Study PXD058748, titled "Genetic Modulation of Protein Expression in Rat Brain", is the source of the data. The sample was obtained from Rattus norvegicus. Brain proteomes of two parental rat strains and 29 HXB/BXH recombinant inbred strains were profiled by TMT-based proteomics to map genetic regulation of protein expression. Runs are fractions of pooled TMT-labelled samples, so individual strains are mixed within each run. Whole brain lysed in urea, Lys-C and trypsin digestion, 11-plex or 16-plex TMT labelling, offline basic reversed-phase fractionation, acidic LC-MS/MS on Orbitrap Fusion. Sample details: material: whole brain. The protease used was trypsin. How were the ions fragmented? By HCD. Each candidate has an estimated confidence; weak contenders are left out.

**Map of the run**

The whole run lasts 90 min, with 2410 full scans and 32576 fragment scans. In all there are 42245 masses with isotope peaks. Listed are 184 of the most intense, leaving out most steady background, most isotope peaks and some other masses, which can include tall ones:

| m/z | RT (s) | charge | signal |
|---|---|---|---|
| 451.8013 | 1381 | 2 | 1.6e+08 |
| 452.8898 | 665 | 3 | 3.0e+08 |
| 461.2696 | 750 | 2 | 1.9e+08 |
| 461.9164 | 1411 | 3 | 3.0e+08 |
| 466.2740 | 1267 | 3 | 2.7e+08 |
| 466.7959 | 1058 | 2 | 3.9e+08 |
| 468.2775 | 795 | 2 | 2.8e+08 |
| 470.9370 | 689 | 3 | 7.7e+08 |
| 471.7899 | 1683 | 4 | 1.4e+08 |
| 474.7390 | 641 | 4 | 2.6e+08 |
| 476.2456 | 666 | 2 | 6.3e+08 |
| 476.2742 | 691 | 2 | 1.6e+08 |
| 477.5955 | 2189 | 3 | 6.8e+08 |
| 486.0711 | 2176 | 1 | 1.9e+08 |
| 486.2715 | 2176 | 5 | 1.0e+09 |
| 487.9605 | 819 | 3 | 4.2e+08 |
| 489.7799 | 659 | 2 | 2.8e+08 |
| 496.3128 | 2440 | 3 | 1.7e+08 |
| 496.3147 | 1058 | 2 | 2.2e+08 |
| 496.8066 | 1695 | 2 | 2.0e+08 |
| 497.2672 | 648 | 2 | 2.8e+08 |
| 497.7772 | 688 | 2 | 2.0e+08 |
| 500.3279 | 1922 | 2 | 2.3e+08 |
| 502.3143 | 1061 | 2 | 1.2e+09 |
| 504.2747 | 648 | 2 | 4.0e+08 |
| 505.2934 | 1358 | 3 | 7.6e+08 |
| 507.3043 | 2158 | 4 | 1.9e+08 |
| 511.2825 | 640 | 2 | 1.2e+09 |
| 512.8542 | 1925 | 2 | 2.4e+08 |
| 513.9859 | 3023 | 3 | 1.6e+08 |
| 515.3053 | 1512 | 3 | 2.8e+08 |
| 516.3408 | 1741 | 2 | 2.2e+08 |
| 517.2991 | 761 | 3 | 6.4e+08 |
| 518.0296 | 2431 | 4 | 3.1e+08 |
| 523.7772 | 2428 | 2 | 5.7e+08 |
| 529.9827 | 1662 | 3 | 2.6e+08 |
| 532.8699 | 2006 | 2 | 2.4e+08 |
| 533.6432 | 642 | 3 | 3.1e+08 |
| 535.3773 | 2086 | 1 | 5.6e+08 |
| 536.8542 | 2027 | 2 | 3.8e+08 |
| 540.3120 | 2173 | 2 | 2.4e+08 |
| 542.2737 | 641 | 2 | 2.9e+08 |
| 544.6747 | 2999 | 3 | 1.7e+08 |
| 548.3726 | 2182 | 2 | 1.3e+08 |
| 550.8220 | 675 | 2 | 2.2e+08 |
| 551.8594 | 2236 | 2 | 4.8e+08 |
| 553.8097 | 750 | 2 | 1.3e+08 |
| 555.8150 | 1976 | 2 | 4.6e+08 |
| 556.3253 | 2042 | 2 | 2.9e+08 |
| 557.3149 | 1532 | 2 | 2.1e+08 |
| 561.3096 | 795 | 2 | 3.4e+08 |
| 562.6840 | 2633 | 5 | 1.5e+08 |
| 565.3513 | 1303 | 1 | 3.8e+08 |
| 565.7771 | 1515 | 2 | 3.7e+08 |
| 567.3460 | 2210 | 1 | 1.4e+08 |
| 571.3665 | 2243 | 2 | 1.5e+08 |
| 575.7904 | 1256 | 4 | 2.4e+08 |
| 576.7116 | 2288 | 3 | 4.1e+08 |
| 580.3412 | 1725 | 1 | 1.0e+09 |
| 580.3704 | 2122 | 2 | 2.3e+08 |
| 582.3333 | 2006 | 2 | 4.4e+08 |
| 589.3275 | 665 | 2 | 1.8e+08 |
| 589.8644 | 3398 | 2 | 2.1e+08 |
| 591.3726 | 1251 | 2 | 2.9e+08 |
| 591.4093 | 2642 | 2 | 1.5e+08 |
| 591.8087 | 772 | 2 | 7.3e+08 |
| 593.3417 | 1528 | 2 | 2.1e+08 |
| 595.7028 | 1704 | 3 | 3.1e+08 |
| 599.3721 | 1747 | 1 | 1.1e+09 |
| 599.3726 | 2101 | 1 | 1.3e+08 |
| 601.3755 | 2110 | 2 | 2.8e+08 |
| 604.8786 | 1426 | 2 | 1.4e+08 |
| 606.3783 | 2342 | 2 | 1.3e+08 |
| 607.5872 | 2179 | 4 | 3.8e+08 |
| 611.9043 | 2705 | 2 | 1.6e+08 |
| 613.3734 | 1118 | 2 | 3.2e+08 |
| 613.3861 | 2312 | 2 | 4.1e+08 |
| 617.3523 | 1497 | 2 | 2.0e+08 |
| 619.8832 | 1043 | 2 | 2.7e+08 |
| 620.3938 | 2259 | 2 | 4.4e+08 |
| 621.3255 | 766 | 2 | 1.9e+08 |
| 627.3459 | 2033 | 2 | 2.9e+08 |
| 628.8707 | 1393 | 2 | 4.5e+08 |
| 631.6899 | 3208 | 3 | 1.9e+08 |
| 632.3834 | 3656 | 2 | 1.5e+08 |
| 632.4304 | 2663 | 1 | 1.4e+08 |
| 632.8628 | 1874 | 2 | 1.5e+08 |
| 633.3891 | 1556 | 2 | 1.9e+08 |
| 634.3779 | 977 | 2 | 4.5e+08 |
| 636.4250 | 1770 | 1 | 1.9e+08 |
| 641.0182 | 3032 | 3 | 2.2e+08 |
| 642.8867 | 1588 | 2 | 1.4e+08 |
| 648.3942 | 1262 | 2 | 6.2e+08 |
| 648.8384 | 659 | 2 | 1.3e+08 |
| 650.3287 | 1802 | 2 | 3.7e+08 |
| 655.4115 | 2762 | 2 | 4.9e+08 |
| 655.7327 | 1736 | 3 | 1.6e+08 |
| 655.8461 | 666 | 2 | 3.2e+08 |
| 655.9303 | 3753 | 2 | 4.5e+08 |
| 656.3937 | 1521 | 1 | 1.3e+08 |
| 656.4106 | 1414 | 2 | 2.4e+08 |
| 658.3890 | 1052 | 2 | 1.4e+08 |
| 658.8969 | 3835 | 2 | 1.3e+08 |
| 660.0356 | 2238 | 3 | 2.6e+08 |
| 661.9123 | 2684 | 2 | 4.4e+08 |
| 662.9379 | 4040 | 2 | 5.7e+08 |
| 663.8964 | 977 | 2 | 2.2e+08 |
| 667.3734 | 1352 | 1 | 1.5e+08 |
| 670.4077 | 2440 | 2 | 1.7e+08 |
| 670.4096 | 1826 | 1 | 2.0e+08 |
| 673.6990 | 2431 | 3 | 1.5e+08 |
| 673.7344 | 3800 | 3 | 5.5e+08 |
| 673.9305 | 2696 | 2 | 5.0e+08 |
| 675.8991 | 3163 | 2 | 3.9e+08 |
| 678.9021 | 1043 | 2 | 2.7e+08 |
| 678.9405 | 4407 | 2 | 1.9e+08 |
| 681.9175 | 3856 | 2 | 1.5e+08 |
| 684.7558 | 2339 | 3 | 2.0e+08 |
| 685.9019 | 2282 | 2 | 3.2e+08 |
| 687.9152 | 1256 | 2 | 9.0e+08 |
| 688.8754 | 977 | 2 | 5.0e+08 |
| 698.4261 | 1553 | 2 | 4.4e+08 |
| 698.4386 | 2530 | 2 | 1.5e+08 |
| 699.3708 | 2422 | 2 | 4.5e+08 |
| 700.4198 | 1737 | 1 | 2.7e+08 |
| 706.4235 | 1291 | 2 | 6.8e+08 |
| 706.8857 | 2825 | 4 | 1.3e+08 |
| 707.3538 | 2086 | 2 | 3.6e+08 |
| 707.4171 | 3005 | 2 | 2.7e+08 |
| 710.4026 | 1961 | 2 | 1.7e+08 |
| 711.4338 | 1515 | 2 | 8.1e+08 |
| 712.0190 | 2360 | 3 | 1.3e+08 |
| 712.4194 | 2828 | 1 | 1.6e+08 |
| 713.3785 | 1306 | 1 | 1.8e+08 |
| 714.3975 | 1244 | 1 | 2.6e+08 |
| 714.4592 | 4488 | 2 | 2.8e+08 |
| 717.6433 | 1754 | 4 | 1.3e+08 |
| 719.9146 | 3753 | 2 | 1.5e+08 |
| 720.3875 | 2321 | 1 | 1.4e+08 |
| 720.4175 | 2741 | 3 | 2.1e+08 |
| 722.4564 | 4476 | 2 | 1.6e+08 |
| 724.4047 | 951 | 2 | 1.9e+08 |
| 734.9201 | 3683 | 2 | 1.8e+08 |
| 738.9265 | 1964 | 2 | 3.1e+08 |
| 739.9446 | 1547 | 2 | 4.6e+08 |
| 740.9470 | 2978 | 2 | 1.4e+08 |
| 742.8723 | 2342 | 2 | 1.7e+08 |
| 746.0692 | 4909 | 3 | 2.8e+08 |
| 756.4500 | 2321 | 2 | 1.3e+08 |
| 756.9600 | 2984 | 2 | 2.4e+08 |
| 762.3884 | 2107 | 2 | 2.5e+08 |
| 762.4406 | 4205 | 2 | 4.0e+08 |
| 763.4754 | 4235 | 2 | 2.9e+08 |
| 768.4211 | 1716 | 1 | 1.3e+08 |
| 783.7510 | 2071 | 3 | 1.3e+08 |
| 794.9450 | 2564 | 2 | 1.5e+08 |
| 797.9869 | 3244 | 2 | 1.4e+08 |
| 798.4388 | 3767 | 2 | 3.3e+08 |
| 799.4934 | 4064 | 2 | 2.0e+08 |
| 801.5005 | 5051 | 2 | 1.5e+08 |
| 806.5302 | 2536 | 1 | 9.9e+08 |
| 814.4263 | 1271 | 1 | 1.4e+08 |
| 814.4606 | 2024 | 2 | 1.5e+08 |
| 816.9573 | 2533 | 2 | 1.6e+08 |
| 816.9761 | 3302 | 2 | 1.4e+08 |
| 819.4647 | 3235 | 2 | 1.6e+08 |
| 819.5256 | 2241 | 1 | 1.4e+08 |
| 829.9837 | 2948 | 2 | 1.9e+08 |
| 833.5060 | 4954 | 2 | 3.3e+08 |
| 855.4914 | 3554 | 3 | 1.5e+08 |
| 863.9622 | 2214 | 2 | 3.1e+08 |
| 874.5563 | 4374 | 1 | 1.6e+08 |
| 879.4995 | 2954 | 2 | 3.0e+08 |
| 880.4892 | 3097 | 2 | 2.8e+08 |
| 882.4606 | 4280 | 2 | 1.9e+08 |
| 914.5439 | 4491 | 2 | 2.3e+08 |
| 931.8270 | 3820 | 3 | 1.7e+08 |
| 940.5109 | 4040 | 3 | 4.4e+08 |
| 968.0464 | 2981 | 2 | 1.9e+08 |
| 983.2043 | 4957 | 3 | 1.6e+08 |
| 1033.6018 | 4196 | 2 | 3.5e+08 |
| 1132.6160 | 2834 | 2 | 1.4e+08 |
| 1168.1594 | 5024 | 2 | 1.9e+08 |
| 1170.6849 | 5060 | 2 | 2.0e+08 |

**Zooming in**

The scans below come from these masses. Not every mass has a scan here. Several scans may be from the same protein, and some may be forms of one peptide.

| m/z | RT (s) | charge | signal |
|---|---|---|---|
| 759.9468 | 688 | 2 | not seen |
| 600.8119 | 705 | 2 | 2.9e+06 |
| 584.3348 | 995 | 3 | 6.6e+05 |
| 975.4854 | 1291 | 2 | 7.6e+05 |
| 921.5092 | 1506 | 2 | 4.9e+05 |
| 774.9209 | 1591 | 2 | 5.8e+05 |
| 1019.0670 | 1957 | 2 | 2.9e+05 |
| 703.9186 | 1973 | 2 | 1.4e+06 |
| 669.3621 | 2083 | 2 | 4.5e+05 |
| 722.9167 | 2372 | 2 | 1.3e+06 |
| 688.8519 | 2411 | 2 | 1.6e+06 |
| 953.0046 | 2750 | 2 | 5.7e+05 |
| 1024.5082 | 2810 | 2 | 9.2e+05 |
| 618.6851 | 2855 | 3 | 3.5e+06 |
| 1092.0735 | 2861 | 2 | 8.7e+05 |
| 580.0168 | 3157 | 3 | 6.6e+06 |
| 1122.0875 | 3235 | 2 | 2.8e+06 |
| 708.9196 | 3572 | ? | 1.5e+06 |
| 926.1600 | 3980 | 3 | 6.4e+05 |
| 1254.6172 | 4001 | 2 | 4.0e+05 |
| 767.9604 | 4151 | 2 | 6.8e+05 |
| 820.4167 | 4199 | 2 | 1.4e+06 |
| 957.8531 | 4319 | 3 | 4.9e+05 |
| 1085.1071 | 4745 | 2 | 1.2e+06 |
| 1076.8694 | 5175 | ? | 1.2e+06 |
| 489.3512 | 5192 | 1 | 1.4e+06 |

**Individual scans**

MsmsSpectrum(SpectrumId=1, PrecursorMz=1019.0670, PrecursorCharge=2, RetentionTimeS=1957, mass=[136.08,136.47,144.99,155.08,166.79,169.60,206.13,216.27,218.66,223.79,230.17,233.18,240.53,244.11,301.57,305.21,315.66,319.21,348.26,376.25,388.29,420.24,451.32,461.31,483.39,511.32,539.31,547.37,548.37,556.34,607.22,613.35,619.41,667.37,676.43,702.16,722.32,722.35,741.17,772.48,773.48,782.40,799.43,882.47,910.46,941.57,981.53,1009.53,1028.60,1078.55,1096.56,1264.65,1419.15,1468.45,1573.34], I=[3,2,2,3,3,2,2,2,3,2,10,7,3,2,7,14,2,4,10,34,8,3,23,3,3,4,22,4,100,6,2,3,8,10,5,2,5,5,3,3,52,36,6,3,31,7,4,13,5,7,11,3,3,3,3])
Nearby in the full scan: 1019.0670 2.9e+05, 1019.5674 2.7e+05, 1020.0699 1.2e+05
Annotated peaks: {"y1 +K(tmtpro)": 451.32, "y2 +P": 548.37, "y3 +A": 619.41, "y4 +G": 676.43, "y5 +P": 773.48, "y7 +PA": 941.57, "y8 +S": 1028.60, "b1 +(tmtpro)-A": 376.25, "b2 +Y": 539.31, "b3 +Q": 667.37, "b4 +D": 782.40, "b5 +Q": 910.46, "b6 +V": 1009.53, "b7 +S": 1096.56, "b9 +PA": 1264.65, "b7-H2O": 1078.55, "a1": 348.26, "a2": 511.32, "a5": 882.47, "a6": 981.53, "internal PG": 155.08, "immonium Y": 136.08, "tag ion": 305.21}
Leading candidate: (tmtpro)-AYQDQVSPAPGAPK(tmtpro) - 99%
Source protein: Myocardin related transcription factor A (Mrtfa, A0A0G2JXC5)

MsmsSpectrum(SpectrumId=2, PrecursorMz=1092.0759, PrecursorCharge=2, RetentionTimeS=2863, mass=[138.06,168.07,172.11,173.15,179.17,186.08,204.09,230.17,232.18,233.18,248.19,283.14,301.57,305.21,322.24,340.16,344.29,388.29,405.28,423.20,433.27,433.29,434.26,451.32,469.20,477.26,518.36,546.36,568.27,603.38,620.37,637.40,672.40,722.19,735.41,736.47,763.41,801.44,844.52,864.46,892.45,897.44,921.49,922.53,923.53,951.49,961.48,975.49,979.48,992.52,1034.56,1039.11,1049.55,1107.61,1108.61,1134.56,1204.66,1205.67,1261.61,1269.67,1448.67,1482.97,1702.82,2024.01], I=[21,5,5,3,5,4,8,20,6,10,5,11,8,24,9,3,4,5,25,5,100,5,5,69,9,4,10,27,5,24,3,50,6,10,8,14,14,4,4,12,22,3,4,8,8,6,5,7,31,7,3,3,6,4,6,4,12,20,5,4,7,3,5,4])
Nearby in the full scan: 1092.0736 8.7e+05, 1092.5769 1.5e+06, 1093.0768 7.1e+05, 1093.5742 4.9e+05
Annotated peaks: {"y1 +K(tmtpro)": 451.32, "y2 +W": 637.40, "y3 +V": 736.47, "y5 +GE": 922.53, "y7 +GQ": 1107.61, "y8 +P": 1204.66, "b1 +(tmtpro)-Q": 433.27, "b2 +L": 546.36, "b3 +G": 603.38, "b4 +C(cam)": 763.41, "b5 +E": 892.45, "b6 +S": 979.48, "b9 +PGQ": 1261.61, "y2-NH3": 620.37, "b6-H2O": 961.48, "a1": 405.28, "a2": 518.36, "a4": 735.41, "a5": 864.46, "a6": 951.49, "internal PGQ": 283.14, "internal PGQG": 340.16, "internal PGQGE": 469.20, "internal PGQGEV": 568.27, "tag ion": 305.21, "y5 13C": 923.53}
Leading candidate: (tmtpro)-QLGC(cam)ESPGQGEVWK(tmtpro) - 99%
Source protein: Alsin (Als2, P0C5Y8)

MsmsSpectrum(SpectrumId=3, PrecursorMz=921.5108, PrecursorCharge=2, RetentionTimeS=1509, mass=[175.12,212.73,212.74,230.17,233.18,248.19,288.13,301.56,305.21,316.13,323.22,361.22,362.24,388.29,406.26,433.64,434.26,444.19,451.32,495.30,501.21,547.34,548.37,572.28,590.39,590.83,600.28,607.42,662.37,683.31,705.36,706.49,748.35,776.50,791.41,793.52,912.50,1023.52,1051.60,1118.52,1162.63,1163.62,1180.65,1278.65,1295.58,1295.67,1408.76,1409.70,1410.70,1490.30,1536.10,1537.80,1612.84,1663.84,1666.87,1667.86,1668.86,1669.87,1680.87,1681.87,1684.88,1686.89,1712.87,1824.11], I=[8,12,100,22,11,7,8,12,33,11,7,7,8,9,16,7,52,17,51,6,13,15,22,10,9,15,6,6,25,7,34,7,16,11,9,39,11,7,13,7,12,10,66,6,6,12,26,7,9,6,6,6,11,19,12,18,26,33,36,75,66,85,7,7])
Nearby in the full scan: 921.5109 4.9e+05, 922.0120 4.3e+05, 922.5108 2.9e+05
Annotated peaks: {"y1 +K(tmtpro)": 451.32, "y2 +R": 607.42, "y3 +V": 706.49, "y4 +S": 793.52, "y6 +EE": 1051.60, "y7 +E": 1180.65, "y7++": 590.83, "y8 +D": 1295.67, "y9 +L": 1408.76, "b1 +(tmtpro)-E": 434.26, "b2 +L": 547.34, "b3 +D": 662.37, "b4 +E": 791.41, "y2-NH3": 590.39, "y4-NH3": 776.50, "y7-H2O": 1162.63, "y7-NH3": 1163.62, "y8-NH3": 1278.65, "b7-H2O": 1118.52, "a1": 406.26, "prec-H2O++": 912.50, "tag ion": 305.21}
Leading candidate: (tmtpro)-ELDEEESVRK(tmtpro) - 99%
Source protein: KIF-binding protein (Kifbp, Q4G074)

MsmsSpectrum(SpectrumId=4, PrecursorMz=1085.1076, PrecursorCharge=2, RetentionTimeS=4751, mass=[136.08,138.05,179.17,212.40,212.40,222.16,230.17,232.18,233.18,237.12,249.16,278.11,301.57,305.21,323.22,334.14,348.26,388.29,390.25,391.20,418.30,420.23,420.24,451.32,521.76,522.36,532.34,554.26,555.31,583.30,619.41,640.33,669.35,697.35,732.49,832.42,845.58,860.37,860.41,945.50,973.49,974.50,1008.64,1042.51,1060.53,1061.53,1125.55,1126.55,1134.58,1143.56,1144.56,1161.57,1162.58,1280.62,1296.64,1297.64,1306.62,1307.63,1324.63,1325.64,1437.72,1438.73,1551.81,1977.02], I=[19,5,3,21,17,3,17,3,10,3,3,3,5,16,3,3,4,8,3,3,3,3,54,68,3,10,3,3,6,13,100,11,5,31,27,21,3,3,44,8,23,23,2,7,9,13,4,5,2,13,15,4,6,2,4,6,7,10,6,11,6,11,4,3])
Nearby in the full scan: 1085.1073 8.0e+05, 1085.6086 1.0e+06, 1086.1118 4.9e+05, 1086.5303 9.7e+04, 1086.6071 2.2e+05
Annotated peaks: {"y1 +K(tmtpro)": 451.32, "y2 +A": 522.36, "y3 +P": 619.41, "y4 +L": 732.49, "y5 +I": 845.58, "y6 +Y": 1008.64, "b1 +(tmtpro)-D": 420.24, "b2 +Y": 583.30, "b3 +G": 640.33, "b4 +G": 697.35, "b5 +Y": 860.41, "b6 +L": 973.49, "b7 +S": 1060.53, "b8 +T": 1161.57, "b9 +Y": 1324.63, "b10 +I": 1437.72, "b7-H2O": 1042.51, "b8-H2O": 1143.56, "b9-H2O": 1306.62, "a2": 555.31, "a4": 669.35, "a5": 832.42, "a6": 945.50, "a9": 1296.64, "internal YGG": 278.11, "internal GGYL": 391.20, "immonium Y": 136.08, "tag ion": 305.21, "b6 13C": 974.50, "b8-H2O 13C": 1144.56, "b8 13C": 1162.58, "b9-H2O 13C": 1307.63}
Leading candidate: (tmtpro)-DYGGYLSTYILPAK(tmtpro) - 99%
Source protein: A-type potassium channel modulatory protein DPP6 (Dpp6, P46101)

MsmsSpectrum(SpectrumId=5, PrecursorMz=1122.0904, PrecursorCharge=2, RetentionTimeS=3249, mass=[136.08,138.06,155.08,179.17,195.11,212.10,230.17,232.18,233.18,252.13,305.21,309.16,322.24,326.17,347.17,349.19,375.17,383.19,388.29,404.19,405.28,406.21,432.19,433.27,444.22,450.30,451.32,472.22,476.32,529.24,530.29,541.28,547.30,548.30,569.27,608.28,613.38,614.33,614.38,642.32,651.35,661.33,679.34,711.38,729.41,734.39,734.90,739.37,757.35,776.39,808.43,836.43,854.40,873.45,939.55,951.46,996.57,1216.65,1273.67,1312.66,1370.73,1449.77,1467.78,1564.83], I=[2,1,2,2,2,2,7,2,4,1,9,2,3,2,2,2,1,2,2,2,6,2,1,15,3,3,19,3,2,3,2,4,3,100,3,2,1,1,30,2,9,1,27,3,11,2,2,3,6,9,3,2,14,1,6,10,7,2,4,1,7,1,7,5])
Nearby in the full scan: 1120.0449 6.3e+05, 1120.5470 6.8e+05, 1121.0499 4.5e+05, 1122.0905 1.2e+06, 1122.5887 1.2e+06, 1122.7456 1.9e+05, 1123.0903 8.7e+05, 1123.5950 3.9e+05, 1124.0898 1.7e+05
Annotated peaks: {"y1 +K(tmtpro)": 451.32, "y2 +Y": 614.38, "y3 +D": 729.41, "y5 +PI": 939.55, "y6 +G": 996.57, "y8 +GY": 1216.65, "y9 +G": 1273.67, "y10 +P": 1370.73, "y11 +P": 1467.78, "y11++": 734.39, "y12 +P": 1564.83, "b1 +(tmtpro)-Q": 433.27, "b2 +D": 548.30, "b3 +M": 679.34, "b4 +P": 776.39, "b5 +P": 873.45, "y11-H2O": 1449.77, "b2-H2O": 530.29, "b3-H2O": 661.33, "a1": 405.28, "a3": 651.35, "internal PG": 155.08, "internal PP": 195.11, "internal PGG": 212.10, "internal PPG": 252.13, "internal PPGG": 309.16, "internal PID": 326.17, "internal PPPG": 349.19, "internal PGGY": 375.17, "internal GPID": 383.19, "internal PPPGG": 406.21, "internal PGGYG": 432.19, "internal PPGGY": 472.22, "internal PPGGYG": 529.24, "internal PPPGGY": 569.27, "immonium Y": 136.08, "tag ion": 305.21, "y11++ 13C": 734.90}
Leading candidate: (tmtpro)-QDMPPPGGYGPIDYK(tmtpro) - 99%
Source protein: NADH dehydrogenase [ubiquinone] 1 alpha subcomplex subunit 13 (Yjefn3, A0ABK0LD16)

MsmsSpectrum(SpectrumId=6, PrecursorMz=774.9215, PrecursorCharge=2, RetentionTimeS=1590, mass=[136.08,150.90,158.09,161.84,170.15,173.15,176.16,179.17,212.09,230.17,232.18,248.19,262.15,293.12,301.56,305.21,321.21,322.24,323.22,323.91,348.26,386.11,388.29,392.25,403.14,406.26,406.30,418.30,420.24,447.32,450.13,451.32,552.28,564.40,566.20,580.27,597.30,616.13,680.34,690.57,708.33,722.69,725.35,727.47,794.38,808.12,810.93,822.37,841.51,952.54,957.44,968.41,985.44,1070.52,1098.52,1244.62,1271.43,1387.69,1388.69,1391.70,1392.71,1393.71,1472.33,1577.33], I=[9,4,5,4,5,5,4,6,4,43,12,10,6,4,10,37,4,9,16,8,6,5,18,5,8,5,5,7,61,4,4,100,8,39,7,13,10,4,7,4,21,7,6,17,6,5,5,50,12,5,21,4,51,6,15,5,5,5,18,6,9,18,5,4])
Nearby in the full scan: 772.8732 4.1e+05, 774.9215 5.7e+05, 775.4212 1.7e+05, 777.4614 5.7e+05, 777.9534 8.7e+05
Annotated peaks: {"y1 +K(tmtpro)": 451.32, "y2 +I": 564.40, "y3 +Y": 727.47, "y4 +N": 841.51, "b1 +(tmtpro)-D": 420.24, "b2 +C(cam)": 580.27, "b3 +Q": 708.33, "b4 +N": 822.37, "b5 +Y": 985.44, "b6 +I": 1098.52, "y5-NH3": 952.54, "b5-NH3": 968.41, "a1": 392.25, "a2": 552.28, "a3": 680.34, "a4": 794.38, "a5": 957.44, "a6": 1070.52, "internal C(cam)QN": 403.14, "internal C(cam)QNY": 566.20, "immonium Y": 136.08, "tag ion": 305.21}
Leading candidate: (tmtpro)-DC(cam)QNYIK(tmtpro) - 99%
Source protein: Semaphorin 4B (Sema4b, F1LSV0)

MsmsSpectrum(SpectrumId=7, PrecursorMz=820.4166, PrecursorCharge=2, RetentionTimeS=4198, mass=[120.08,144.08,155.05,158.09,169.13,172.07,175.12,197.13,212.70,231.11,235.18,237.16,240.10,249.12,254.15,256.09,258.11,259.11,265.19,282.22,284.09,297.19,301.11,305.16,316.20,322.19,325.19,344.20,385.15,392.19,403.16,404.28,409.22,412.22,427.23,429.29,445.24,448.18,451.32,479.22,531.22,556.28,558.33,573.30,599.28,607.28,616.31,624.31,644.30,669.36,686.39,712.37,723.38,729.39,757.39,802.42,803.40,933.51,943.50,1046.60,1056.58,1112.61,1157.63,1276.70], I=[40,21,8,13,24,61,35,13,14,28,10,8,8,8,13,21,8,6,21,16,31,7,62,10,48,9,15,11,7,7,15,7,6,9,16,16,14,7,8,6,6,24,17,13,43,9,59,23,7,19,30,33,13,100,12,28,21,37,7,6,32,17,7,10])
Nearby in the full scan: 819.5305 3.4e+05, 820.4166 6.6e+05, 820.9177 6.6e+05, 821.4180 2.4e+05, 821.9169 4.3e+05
Annotated peaks: {"y1 +R": 175.12, "y2 +F": 322.19, "y3 +S": 409.22, "y6 +GAS": 624.31, "y7 +V": 723.38, "y9 +LP": 933.51, "y10 +I": 1046.60, "y1-NH3": 158.09, "y2-NH3": 305.16, "y3-NH3": 392.19, "y4-NH3": 479.22, "y6-NH3": 607.28, "y8-H2O": 802.42, "y8-NH3": 803.40, "y12-CH4SO": 1276.70, "internal PVG": 254.15, "internal PVGA": 325.19, "internal PVGAS": 412.22, "immonium F": 120.08}
Leading candidate: (ac)-QEFM(ox)ILPVGASSFR - 90%
Source protein: Alpha-enolase (Eno1, P04764)

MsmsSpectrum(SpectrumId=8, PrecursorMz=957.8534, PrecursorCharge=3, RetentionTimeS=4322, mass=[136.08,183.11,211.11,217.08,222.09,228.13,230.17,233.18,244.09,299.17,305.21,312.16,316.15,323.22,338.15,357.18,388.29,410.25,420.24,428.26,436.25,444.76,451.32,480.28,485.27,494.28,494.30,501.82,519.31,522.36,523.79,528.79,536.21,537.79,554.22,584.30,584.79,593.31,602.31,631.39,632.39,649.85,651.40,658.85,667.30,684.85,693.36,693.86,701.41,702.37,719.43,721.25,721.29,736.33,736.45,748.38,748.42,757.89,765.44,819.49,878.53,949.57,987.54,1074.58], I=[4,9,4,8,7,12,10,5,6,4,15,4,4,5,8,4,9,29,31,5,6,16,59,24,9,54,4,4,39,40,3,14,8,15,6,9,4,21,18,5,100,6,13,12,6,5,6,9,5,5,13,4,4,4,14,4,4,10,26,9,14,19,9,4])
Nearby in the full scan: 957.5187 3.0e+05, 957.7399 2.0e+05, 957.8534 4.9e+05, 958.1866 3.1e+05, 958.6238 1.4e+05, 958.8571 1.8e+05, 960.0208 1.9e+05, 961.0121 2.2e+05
Annotated peaks: {"y1 +K(tmtpro)": 451.32, "y2 +A": 522.36, "y3 +E": 651.40, "y4 +N": 765.44, "y5 +L": 878.53, "y6 +A": 949.57, "b1 +(tmtpro)-D": 420.24, "b2 +V": 519.31, "b3 +I": 632.39, "b4 +S": 719.43, "y4-NH3": 748.42, "b4-H2O": 701.41, "b7-CH4SO": 987.54, "b8-CH4SO": 1074.58, "internal SE": 217.08, "internal VQ": 228.13, "internal NE": 244.09, "internal QVA": 299.17, "internal SEV": 316.15, "internal EVQ": 357.18, "tag ion": 305.21}
Leading candidate: (tmtpro)-DVISM(ox)NASELSEVQVALNEAK(tmtpro) - 90%
Source protein: MIA SH3 domain ER export factor 3 (Mia3, A0ABK0LMS4)

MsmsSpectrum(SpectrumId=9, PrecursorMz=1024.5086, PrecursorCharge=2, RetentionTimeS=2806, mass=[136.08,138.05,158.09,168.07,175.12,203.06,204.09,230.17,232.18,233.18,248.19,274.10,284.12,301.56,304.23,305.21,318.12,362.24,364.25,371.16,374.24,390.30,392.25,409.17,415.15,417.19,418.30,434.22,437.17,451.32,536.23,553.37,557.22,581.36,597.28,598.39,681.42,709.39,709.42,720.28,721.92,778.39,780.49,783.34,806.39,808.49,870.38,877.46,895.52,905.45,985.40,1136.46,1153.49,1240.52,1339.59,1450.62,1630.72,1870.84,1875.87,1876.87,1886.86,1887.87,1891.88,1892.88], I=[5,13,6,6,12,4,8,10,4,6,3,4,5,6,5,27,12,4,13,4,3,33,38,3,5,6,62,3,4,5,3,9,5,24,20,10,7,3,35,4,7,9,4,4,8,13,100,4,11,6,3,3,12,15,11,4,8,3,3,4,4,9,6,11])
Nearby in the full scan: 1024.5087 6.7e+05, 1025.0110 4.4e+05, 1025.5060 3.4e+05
Annotated peaks: {"y1 +R": 175.12, "y3 +VC(cam)": 434.22, "y4 +Y": 597.28, "y6 +GE": 783.34, "y7 +S": 870.38, "y8 +D": 985.40, "y10 +PA": 1153.49, "y11 +S": 1240.52, "y12 +V": 1339.59, "y14 +YQ": 1630.72, "b1 +(tmtpro)-L": 418.30, "b2 +Y": 581.36, "b3 +Q": 709.42, "b4 +V": 808.49, "b5 +S": 895.52, "y1-NH3": 158.09, "y2-NH3": 318.12, "y3-NH3": 417.19, "y10-NH3": 1136.46, "y13-NH3": 1450.62, "a1": 390.30, "a2": 553.37, "a3": 681.42, "a4": 780.49, "internal ADS": 274.10, "internal PAD": 284.12, "internal SPAD": 371.16, "internal SGEY": 437.17, "internal PADSGE": 557.22, "immonium Y": 136.08, "tag ion": 305.21}
Leading candidate: (tmtpro)-LYQVSPADSGEYVC(cam)R - 99%
Source protein: Heparan sulfate proteoglycan 2 (Hspg2, F1LTJ5)

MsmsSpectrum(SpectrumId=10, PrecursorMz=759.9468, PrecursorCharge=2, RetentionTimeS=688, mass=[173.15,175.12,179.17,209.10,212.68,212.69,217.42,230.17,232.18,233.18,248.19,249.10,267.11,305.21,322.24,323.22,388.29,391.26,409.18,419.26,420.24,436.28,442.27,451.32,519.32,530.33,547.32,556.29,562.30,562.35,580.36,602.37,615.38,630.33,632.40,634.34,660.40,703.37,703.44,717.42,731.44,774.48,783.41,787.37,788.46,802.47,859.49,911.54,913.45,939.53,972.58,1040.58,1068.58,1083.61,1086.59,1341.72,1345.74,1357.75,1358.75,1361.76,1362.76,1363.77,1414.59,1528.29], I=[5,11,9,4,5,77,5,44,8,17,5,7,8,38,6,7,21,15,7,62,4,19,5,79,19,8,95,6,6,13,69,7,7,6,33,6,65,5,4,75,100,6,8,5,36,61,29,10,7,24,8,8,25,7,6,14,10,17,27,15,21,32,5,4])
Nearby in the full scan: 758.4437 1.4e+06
Annotated peaks: {"y1 +K(tmtpro)": 451.32, "y2 +E": 580.36, "y3 +H": 717.42, "y4 +A": 788.46, "y5 +A": 859.49, "y6 +I": 972.58, "b1 +(tmtpro)-N": 419.26, "b2 +Q": 547.32, "b3 +I": 660.40, "b4 +A": 731.44, "b5 +A": 802.47, "b6 +H": 939.53, "b7 +E": 1068.58, "y2-H2O": 562.35, "y7-NH3": 1083.61, "a1": 391.26, "a2": 519.32, "a3": 632.40, "a4": 703.44, "a5": 774.48, "a6": 911.54, "a7": 1040.58, "internal AH": 209.10, "internal HE-H2O": 249.10, "internal HE": 267.11, "internal AAHE": 409.18, "tag ion": 305.21}
Leading candidate: (tmtpro)-NQIAAHEK(tmtpro) - 99%
Source protein: MIA SH3 domain ER export factor 3 (Mia3, A0ABK0LMS4)

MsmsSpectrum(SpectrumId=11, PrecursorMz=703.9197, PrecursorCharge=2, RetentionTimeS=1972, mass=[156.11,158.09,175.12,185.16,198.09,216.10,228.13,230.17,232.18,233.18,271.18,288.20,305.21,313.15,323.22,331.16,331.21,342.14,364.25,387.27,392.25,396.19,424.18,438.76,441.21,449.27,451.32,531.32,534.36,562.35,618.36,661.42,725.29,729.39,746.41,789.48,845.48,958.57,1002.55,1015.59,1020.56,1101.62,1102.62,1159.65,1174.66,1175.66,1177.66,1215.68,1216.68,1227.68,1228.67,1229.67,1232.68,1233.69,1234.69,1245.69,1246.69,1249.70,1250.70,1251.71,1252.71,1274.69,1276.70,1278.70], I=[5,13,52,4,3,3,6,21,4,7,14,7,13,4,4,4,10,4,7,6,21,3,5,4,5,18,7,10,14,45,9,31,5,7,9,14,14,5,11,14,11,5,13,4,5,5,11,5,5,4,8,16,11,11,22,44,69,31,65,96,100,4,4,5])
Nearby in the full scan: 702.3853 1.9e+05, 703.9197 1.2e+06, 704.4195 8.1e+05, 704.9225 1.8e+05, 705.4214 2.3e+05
Annotated peaks: {"y1 +R": 175.12, "y2 +I": 288.20, "y3 +V": 387.27, "y5 +GS": 531.32, "y6 +S": 618.36, "y7 +Q": 746.41, "y8 +V": 845.48, "y9 +I": 958.57, "y10 +G": 1015.59, "b1 +(tmtpro)-S": 392.25, "b2 +G": 449.27, "b3 +I": 562.35, "b4 +V": 661.42, "b5 +Q": 789.48, "b8 +SGS": 1020.56, "y1-NH3": 158.09, "y2-NH3": 271.18, "y7-NH3": 729.39, "b8-H2O": 1002.55, "b9-H2O": 1101.62, "b10-NH3": 1215.68, "a1": 364.25, "a3": 534.36, "internal SGSV": 331.16, "tag ion": 305.21, "b10-NH3 13C": 1216.68}
Leading candidate: (tmtpro)-SGIVQSGSVIR - 99%
Source protein: Heparan sulfate proteoglycan 2 (Hspg2, F1LTJ5)

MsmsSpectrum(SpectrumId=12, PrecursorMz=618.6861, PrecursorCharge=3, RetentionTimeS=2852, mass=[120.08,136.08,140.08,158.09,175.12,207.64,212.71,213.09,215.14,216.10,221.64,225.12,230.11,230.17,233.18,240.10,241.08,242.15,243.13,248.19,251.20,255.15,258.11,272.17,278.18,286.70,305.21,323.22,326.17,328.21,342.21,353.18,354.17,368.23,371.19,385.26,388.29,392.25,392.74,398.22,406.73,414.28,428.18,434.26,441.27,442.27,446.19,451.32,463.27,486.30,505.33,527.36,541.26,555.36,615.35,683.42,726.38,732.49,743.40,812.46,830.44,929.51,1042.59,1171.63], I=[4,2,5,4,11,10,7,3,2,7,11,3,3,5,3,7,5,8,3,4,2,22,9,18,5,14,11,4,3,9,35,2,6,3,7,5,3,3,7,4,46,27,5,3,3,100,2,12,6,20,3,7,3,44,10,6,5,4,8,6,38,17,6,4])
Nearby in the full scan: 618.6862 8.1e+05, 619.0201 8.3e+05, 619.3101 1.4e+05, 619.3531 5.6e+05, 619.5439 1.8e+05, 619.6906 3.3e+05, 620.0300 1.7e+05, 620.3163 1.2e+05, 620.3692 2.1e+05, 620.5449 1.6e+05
Annotated peaks: {"y1 +R": 175.12, "y2 +P": 272.17, "y3 +L": 385.26, "y4 +T": 486.30, "y5 +E": 615.35, "y6 +Q": 743.40, "y7 +S": 830.44, "y8 +V": 929.51, "y9 +L": 1042.59, "y10 +E": 1171.63, "b1 +(tmtpro)-H": 442.27, "b1++": 221.64, "b2 +L": 555.36, "b2++": 278.18, "b3 +Q": 683.42, "b3++": 342.21, "b4 +E": 812.46, "b4++": 406.73, "b5++ +L": 463.27, "y1-NH3": 158.09, "y2-NH3": 255.15, "y3-NH3": 368.23, "y6-NH3": 726.38, "b4-NH3++": 398.22, "a1": 414.28, "a2": 527.36, "internal TL": 215.14, "internal SQ": 216.10, "internal EL-H2O": 225.12, "internal QE-CO": 230.11, "internal QE-H2O": 240.10, "internal LQ": 242.15, "internal EL": 243.13, "internal QE": 258.11, "internal LQE-H2O": 353.18, "internal LQE": 371.19, "internal SQET": 446.19, "tag ion": 305.21}
Leading candidate: (tmtpro)-HLQELVSQETLPR - 99%
Source protein: Negative elongation factor complex member B (Nelfb, D4ACV0)

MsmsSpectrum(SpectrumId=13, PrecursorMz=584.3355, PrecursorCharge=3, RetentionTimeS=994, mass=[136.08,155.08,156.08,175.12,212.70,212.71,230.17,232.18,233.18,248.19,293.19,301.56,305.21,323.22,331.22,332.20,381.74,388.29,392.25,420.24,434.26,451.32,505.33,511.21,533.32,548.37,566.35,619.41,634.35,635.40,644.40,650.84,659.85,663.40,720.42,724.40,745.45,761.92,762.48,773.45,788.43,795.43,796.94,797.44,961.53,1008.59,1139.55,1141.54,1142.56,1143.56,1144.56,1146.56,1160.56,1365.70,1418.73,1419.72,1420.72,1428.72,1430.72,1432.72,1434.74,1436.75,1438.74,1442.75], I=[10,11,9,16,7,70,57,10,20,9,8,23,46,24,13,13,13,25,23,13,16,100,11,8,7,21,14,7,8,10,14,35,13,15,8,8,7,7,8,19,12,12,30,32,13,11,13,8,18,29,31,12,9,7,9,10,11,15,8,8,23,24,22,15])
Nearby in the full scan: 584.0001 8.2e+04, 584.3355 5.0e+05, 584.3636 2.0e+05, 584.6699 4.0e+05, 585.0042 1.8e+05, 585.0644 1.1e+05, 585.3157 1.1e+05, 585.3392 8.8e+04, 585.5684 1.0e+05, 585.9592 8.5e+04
Annotated peaks: {"y1 +K(tmtpro)": 451.32, "y2 +D": 566.35, "y3 +P": 663.40, "y3++": 332.20, "y4 +G": 720.42, "y7 +PGS": 961.53, "b1 +(tmtpro)-S": 392.25, "b2 +L": 505.33, "b3++ +R": 331.22, "b10++": 650.84, "b3-NH3": 644.40, "b4-NH3": 773.45, "internal PGSGPD": 511.21, "tag ion": 305.21}
Leading candidate: (tmtpro)-SLREPGSGPDK(tmtpro) - 99%
Source protein: Hephaestin (Heph, Q920H8)

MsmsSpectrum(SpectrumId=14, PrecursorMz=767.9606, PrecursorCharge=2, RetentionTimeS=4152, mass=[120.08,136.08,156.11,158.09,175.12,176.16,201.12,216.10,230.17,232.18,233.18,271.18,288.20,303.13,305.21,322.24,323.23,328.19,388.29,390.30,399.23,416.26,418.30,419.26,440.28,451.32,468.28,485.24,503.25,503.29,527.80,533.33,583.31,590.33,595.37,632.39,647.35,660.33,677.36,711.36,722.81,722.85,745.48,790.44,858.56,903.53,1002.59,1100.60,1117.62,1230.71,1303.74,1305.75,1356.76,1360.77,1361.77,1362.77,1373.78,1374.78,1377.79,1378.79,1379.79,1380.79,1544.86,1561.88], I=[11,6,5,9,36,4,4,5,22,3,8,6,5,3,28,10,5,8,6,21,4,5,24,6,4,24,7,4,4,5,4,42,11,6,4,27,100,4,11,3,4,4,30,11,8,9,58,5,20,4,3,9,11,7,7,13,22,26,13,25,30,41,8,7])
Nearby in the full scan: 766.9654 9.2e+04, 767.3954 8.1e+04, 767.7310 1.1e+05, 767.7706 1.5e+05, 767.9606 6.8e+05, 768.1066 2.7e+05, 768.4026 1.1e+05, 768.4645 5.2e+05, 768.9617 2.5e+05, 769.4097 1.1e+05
Annotated peaks: {"y1 +R": 175.12, "y2 +I": 288.20, "y3 +Q": 416.26, "y4 +S": 503.29, "y5 +S": 590.33, "y6 +S": 677.36, "y7 +L": 790.44, "y8 +I": 903.53, "y9 +V": 1002.59, "y10 +D": 1117.62, "b1 +(tmtpro)-I": 418.30, "b2 +D": 533.33, "b3 +V": 632.39, "b4 +I": 745.48, "b5 +L": 858.56, "y1-NH3": 158.09, "y2-NH3": 271.18, "y3-NH3": 399.23, "y6-NH3": 660.33, "y10-NH3": 1100.60, "a1": 390.30, "internal SSQ": 303.13, "internal DVI": 328.19, "tag ion": 305.21}
Leading candidate: (tmtpro)-IDVILSSSQIR - 99%
Source protein: Spermatogenesis-defective protein 39 homolog (Vipas39, Q5PQN6)

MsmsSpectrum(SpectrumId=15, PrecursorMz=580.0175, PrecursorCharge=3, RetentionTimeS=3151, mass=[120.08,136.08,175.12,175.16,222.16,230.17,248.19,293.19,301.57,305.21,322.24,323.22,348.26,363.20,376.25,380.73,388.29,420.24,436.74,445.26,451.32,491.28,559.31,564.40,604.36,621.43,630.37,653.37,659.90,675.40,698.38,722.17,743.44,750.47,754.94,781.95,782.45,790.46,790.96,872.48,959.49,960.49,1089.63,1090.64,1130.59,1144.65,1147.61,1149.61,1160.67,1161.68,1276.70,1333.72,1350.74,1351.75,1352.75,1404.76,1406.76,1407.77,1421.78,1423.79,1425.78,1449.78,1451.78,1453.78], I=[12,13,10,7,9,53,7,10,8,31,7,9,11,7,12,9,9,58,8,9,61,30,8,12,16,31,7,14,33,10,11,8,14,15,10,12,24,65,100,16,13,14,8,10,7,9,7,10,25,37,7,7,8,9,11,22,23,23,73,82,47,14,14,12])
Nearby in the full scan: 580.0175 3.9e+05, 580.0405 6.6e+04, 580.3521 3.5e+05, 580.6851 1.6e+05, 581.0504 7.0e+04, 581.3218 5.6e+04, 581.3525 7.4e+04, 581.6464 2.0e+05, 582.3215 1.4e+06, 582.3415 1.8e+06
Annotated peaks: {"y1 +K(tmtpro)": 451.32, "y2 +L": 564.40, "y3 +G": 621.43, "y4 +E": 750.47, "y9++": 659.90, "b1 +(tmtpro)-D": 420.24, "b2 +A": 491.28, "b3 +L": 604.36, "b4++ +R": 380.73, "b5++ +E": 445.26, "b7++ +VE": 559.31, "b4-NH3": 743.44, "b5-NH3": 872.48, "b5-NH3++": 436.74, "tag ion": 305.21}
Leading candidate: (tmtpro)-DALREVEGLK(tmtpro) - 99%
Source protein: Rho guanine nucleotide exchange factor 2 (Arhgef2, Q5FVC2)

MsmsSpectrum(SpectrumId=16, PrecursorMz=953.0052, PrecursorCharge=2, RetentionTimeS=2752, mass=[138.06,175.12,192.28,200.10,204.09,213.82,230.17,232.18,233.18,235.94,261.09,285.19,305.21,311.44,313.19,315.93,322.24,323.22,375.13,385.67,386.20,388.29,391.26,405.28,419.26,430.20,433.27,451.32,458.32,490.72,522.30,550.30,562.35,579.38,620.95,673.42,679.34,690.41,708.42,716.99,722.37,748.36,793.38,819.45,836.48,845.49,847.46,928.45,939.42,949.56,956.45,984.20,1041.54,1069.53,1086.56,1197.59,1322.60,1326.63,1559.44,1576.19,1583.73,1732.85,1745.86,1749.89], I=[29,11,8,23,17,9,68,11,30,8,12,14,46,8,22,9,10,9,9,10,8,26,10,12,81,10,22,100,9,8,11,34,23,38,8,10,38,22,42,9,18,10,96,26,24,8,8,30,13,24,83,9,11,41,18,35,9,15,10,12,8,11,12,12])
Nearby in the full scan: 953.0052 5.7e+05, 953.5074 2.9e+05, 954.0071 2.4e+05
Annotated peaks: {"y1 +K(tmtpro)": 451.32, "y2 +Q": 579.38, "y3 +E": 708.42, "y4 +Q": 836.48, "y5 +L": 949.56, "b1 +(tmtpro)-N": 419.26, "b2 +M": 550.30, "b3 +E": 679.34, "b4 +N": 793.38, "b5 +Y": 956.45, "b6 +L": 1069.53, "b7 +Q": 1197.59, "b8 +E": 1326.63, "y2-NH3": 562.35, "y3-H2O": 690.41, "y4-NH3": 819.45, "b5-NH3": 939.42, "a1": 391.26, "a2": 522.30, "a5": 928.45, "a6": 1041.54, "internal ME": 261.09, "internal MEN": 375.13, "tag ion": 305.21}
Leading candidate: (tmtpro)-NMENYLQEQK(tmtpro) - 99%
Source protein: Kinesin-like protein KIF3C (Kif3c, O55165)

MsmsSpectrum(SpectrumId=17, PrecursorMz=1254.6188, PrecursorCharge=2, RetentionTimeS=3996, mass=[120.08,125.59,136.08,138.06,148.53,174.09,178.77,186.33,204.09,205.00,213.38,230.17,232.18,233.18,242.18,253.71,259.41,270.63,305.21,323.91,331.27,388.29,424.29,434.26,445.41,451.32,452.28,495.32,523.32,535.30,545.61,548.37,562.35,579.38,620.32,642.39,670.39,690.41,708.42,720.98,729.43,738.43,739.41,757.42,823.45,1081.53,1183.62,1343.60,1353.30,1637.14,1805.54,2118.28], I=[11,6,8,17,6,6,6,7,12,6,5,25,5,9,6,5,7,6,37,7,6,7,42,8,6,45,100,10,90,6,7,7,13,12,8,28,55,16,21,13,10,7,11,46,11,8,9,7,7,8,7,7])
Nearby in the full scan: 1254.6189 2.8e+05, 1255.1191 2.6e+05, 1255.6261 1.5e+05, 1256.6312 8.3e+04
Annotated peaks: {"y1 +K(tmtpro)": 451.32, "y2 +Q": 579.38, "y3 +E": 708.42, "y4 +D": 823.45, "y6 +EE": 1081.53, "b1 +(tmtpro)-F": 452.28, "b2 +A": 523.32, "b3 +F": 670.39, "b4 +S": 757.42, "b8": 1183.62, "y2-NH3": 562.35, "y3-H2O": 690.41, "b4-H2O": 739.41, "a1": 424.29, "a2": 495.32, "a3": 642.39, "a4": 729.43, "immonium F": 120.08, "tag ion": 305.21}
Leading candidate: (tmtpro)-FAFSPLSEEDEEDEQK(tmtpro) - 99%
Source protein: Transmembrane protein 87A (Predicted) (Tmem87a, A6HPI7)

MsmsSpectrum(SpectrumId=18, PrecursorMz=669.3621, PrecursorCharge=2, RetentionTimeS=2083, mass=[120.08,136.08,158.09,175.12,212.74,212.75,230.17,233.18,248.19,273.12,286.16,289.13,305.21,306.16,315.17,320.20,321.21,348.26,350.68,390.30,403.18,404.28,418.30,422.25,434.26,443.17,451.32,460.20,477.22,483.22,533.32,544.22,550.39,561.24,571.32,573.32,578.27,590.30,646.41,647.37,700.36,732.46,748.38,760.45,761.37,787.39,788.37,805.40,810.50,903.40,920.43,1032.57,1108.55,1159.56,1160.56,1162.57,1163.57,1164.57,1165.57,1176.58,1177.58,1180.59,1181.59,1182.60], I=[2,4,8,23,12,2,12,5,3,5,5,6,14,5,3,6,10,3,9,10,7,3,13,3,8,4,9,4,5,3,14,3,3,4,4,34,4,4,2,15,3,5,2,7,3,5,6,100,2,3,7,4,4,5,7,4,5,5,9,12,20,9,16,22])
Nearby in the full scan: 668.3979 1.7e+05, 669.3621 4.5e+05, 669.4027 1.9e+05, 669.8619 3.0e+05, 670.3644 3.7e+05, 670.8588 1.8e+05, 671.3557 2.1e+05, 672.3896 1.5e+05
Annotated peaks: {"y1 +R": 175.12, "y2 +M": 306.16, "y4 +GN": 477.22, "y5 +T": 578.27, "y7 +GI": 748.38, "y8 +G": 805.40, "y9 +D": 920.43, "b1 +(tmtpro)-I": 418.30, "b2 +D": 533.32, "b4 +GG": 647.37, "b5 +I": 760.45, "b8 +TGN": 1032.57, "y1-NH3": 158.09, "y2-NH3": 289.13, "y3-NH3": 403.18, "y4-NH3": 460.20, "y5-NH3": 561.24, "y8-H2O": 787.39, "y8-NH3": 788.37, "y9-NH3": 903.40, "a1": 390.30, "a5": 732.46, "internal TGN": 273.12, "tag ion": 305.21}
Leading candidate: (tmtpro)-IDGGITGNMR - 99%
Source protein: Chromodomain-helicase-DNA-binding protein 4 (Chd4, E9PU01)

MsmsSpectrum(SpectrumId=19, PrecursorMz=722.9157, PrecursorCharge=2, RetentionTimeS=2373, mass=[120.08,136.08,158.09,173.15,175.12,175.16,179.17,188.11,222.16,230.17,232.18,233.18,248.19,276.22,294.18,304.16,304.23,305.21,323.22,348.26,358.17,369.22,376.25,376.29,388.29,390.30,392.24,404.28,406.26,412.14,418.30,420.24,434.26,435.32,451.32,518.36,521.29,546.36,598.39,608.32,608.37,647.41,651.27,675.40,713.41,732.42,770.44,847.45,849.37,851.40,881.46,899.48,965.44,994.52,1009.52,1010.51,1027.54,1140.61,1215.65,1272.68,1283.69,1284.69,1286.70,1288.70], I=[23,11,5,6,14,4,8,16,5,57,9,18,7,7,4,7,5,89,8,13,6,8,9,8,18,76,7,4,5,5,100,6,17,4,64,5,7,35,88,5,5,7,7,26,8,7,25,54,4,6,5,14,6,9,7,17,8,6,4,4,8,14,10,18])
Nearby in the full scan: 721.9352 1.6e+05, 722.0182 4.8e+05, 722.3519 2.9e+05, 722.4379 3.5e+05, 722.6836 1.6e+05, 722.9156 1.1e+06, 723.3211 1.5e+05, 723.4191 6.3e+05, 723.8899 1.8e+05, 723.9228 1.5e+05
Annotated peaks: {"y1 +K(tmtpro)": 451.32, "y2 +F": 598.39, "y3 +D": 713.41, "y4 +G": 770.44, "y5 +E": 899.48, "y6 +Q": 1027.54, "b1 +(tmtpro)-I": 418.30, "b2 +Q": 546.36, "b3 +E": 675.40, "b4 +G": 732.42, "b5 +D": 847.45, "b6 +F": 994.52, "y5-H2O": 881.46, "y6-NH3": 1010.51, "a1": 390.30, "a2": 518.36, "a3": 647.41, "immonium F": 120.08, "tag ion": 305.21}
Leading candidate: (tmtpro)-IQEGDFK(tmtpro) - 99%
Source protein: Leucine-rich repeat neuronal protein 1 (Lrrn1, Q32Q07)

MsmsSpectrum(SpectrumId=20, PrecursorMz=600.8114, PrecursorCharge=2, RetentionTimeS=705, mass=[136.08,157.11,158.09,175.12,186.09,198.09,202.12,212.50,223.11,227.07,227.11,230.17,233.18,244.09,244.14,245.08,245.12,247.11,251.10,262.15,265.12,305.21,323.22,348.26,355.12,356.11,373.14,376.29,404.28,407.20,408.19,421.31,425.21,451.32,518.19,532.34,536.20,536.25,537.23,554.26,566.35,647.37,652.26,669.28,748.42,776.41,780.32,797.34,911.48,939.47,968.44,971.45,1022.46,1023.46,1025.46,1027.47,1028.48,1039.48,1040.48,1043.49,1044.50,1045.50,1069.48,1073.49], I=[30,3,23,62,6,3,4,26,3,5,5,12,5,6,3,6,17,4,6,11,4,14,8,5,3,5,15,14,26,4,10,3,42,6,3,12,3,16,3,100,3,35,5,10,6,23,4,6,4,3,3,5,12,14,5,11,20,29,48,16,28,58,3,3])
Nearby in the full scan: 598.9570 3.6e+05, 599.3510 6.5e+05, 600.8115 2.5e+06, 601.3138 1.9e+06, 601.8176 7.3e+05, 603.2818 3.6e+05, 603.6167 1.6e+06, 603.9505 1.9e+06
Annotated peaks: {"y1 +R": 175.12, "y2 +S": 262.15, "y3 +Y": 425.21, "y4 +E": 554.26, "y5 +D": 669.28, "y6 +Q": 797.34, "b1 +(tmtpro)-V": 404.28, "b2 +Q": 532.34, "b3 +D": 647.37, "b4 +E": 776.41, "b5 +Y": 939.47, "y1-H2O": 157.11, "y1-NH3": 158.09, "y2-H2O": 244.14, "y2-NH3": 245.12, "y3-H2O": 407.20, "y3-NH3": 408.19, "y4-H2O": 536.25, "y4-NH3": 537.23, "y5-NH3": 652.26, "y6-NH3": 780.32, "a1": 376.29, "a4": 748.42, "a5": 911.48, "internal YS-CO": 223.11, "internal DE-H2O": 227.07, "internal QD": 244.09, "internal DE": 245.08, "internal YS": 251.10, "internal QDE-H2O": 355.12, "internal QDE": 373.14, "internal QDEY": 536.20, "immonium Y": 136.08, "tag ion": 305.21}
Leading candidate: (tmtpro)-VQDEYSR - 99%
Source protein: Synaptic vesicle glycoprotein 2A (Sv2a, Q02563)

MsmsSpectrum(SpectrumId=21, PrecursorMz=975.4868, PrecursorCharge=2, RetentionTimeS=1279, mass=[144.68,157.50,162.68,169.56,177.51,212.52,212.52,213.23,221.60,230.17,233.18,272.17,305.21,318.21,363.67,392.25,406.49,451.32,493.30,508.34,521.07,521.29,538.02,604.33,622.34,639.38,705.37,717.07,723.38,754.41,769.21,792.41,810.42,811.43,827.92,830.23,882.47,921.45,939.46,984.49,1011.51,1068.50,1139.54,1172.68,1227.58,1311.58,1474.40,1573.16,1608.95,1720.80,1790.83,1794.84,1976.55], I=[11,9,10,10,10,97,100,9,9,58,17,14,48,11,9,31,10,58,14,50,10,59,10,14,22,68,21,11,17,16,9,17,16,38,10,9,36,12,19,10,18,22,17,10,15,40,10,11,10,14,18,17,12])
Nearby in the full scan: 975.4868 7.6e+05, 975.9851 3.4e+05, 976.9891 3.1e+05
Annotated peaks: {"y1 +K(tmtpro)": 451.32, "y2 +G": 508.34, "y3 +M": 639.38, "y4 +D": 754.41, "y5 +G": 811.43, "y6 +A": 882.47, "y7 +E": 1011.51, "y9 +SE": 1227.58, "b1 +(tmtpro)-S": 392.25, "b2 +E": 521.29, "b3 +T": 622.34, "b4 +T": 723.38, "b5 +S": 810.42, "b6 +E": 939.46, "b7 +E": 1068.50, "b8 +A": 1139.54, "b10 +GD": 1311.58, "b3-H2O": 604.33, "b4-H2O": 705.37, "b5-H2O": 792.41, "b6-H2O": 921.45, "a2": 493.30, "tag ion": 305.21}
Leading candidate: (tmtpro)-SETTSEEAGDMGK(tmtpro) - 99%
Source protein: MIA SH3 domain ER export factor 3 (Mia3, A0ABK0LMS4)

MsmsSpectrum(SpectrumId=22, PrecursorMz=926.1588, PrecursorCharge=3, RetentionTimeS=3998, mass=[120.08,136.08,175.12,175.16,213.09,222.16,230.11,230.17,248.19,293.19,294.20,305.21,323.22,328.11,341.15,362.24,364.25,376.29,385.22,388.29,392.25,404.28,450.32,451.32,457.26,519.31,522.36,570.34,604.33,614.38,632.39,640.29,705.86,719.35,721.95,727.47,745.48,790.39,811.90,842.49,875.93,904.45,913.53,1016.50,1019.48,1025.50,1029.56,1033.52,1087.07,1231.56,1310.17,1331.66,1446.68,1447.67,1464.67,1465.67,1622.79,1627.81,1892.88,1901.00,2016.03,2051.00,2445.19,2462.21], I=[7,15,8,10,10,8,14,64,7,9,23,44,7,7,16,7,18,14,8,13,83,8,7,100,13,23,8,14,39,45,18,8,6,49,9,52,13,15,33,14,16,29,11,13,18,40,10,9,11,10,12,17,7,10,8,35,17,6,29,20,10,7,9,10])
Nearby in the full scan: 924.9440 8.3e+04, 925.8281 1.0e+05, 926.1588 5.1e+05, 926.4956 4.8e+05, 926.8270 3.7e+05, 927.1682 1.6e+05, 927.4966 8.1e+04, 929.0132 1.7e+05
Annotated peaks: {"y1 +K(tmtpro)": 451.32, "y2 +Y": 614.38, "y3 +L": 727.47, "y4 +D": 842.49, "y5 +A": 913.53, "y15++": 1029.56, "y16++ +D": 1087.07, "b1 +(tmtpro)-S": 392.25, "b3 +PD": 604.33, "b4 +D": 719.35, "b5 +A": 790.39, "b7 +SR": 1033.52, "b10++ +YIT": 705.86, "b12 +PD": 1622.79, "b12++": 811.90, "b13++ +Q": 875.93, "b16++ +LAD": 1025.50, "b7-NH3": 1016.50, "a1": 364.25, "internal PD": 213.09, "internal PDD": 328.11, "internal PDQ": 341.15, "internal PDQLAD": 640.29, "immonium Y": 136.08, "tag ion": 305.21}
Leading candidate: (tmtpro)-SPDDASRYITPDQLADLYK(tmtpro) - 99%
Source protein: Alpha-enolase (Eno1, P04764)

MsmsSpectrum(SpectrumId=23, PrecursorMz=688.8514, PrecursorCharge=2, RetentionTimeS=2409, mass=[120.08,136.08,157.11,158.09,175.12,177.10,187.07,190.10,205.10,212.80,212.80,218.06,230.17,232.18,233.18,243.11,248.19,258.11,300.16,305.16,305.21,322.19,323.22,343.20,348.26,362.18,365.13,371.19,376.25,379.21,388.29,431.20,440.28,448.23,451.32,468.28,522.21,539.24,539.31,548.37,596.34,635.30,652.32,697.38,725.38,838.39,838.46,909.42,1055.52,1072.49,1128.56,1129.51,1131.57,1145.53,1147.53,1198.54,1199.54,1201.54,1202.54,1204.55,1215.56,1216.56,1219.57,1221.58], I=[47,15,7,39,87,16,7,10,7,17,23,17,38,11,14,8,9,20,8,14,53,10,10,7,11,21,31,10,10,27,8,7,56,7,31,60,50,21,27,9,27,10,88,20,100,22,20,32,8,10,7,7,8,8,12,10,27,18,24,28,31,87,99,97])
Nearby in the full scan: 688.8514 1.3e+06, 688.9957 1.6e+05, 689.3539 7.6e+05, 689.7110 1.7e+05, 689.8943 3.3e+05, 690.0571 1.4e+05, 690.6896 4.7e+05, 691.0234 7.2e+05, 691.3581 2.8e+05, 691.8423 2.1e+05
Annotated peaks: {"y1 +R": 175.12, "y2 +F": 322.19, "y3 +G": 379.21, "y4 +C(cam)": 539.24, "y5 +I": 652.32, "y7 +GE": 838.39, "y8 +A": 909.42, "b1 +(tmtpro)-Y": 468.28, "b2 +A": 539.31, "b3 +G": 596.34, "b4 +E": 725.38, "b5 +I": 838.46, "b7 +C(cam)G": 1055.52, "y1-H2O": 157.11, "y1-NH3": 158.09, "y2-NH3": 305.16, "y3-NH3": 362.18, "y4-NH3": 522.21, "y5-NH3": 635.30, "a1": 440.28, "a4": 697.38, "internal GF-CO": 177.10, "internal GE": 187.07, "internal GF": 205.10, "internal C(cam)G": 218.06, "internal AGE": 258.11, "internal GEI": 300.16, "internal C(cam)GF": 365.13, "internal AGEI": 371.19, "immonium F": 120.08, "immonium Y": 136.08, "tag ion": 305.21}
Leading candidate: (tmtpro)-YAGEIC(cam)GFR - 99%
Source protein: Calsyntenin-3 (Clstn3, Q8R553)

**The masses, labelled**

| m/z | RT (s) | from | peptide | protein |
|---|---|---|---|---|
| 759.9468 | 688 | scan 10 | (tmtpro)-NQIAAHEK(tmtpro) | Mia3 |
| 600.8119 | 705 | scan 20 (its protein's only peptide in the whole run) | (tmtpro)-VQDEYSR | Sv2a (rests on one peptide) |
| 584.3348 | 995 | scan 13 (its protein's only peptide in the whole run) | (tmtpro)-SLREPGSGPDK(tmtpro) | Heph (rests on one peptide) |
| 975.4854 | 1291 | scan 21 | (tmtpro)-SETTSEEAGDMGK(tmtpro) | Mia3 |
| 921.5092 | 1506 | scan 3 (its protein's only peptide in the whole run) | (tmtpro)-ELDEEESVRK(tmtpro) | Kifbp (rests on one peptide) |
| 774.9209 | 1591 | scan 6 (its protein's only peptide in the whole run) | (tmtpro)-DC(cam)QNYIK(tmtpro) | Sema4b (rests on one peptide) |
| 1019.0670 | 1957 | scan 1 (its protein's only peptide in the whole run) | (tmtpro)-AYQDQVSPAPGAPK(tmtpro) | Mrtfa (rests on one peptide) |
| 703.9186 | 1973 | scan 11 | (tmtpro)-SGIVQSGSVIR | Hspg2 |
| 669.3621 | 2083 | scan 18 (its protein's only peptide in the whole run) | (tmtpro)-IDGGITGNMR | Chd4 (rests on one peptide) |
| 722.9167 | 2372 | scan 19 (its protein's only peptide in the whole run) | (tmtpro)-IQEGDFK(tmtpro) | Lrrn1 (rests on one peptide) |
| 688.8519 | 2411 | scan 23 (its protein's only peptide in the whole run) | (tmtpro)-YAGEIC(cam)GFR | Clstn3 (rests on one peptide) |
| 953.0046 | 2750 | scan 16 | (tmtpro)-NMENYLQEQK(tmtpro) | Kif3c |
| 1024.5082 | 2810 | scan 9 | (tmtpro)-LYQVSPADSGEYVC(cam)R | Hspg2 |
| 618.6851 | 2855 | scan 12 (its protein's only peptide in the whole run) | (tmtpro)-HLQELVSQETLPR | Nelfb (rests on one peptide) |
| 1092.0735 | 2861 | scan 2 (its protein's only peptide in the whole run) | (tmtpro)-QLGC(cam)ESPGQGEVWK(tmtpro) | Als2 (rests on one peptide) |
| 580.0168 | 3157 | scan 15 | (tmtpro)-DALREVEGLK(tmtpro) | Arhgef2 |
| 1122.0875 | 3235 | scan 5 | (tmtpro)-QDMPPPGGYGPIDYK(tmtpro) | Yjefn3 |
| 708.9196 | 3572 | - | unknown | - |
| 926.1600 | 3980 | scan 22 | (tmtpro)-SPDDASRYITPDQLADLYK(tmtpro) | Eno1 |
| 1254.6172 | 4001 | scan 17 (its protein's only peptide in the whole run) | (tmtpro)-FAFSPLSEEDEEDEQK(tmtpro) | Tmem87a (rests on one peptide) |
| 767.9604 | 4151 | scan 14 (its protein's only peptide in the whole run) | (tmtpro)-IDVILSSSQIR | Vipas39 (rests on one peptide) |
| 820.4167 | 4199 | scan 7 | (ac)-QEFM(ox)ILPVGASSFR | Eno1 |
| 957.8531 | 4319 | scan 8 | (tmtpro)-DVISM(ox)NASELSEVQVALNEAK(tmtpro) | Mia3 |
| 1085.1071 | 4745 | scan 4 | (tmtpro)-DYGGYLSTYILPAK(tmtpro) | Dpp6 |
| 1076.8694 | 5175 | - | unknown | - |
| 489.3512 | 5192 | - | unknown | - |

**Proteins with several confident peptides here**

- Scans 7 and 22: 2 peptides of Alpha-enolase (Eno1, P04764). These scans cover residues 166-179 and 263-281 of its 434 residues.
- Scans 8, 10 and 21: 3 peptides of MIA SH3 domain ER export factor 3 (Mia3, A0ABK0LMS4). These scans cover residues 777-789, 1382-1402 and 1655-1662 of its 1968 residues.
- Scans 9 and 11: 2 peptides of Heparan sulfate proteoglycan 2 (Hspg2, F1LTJ5). These scans cover residues 2796-2810 and 3543-3553 of its 4408 residues.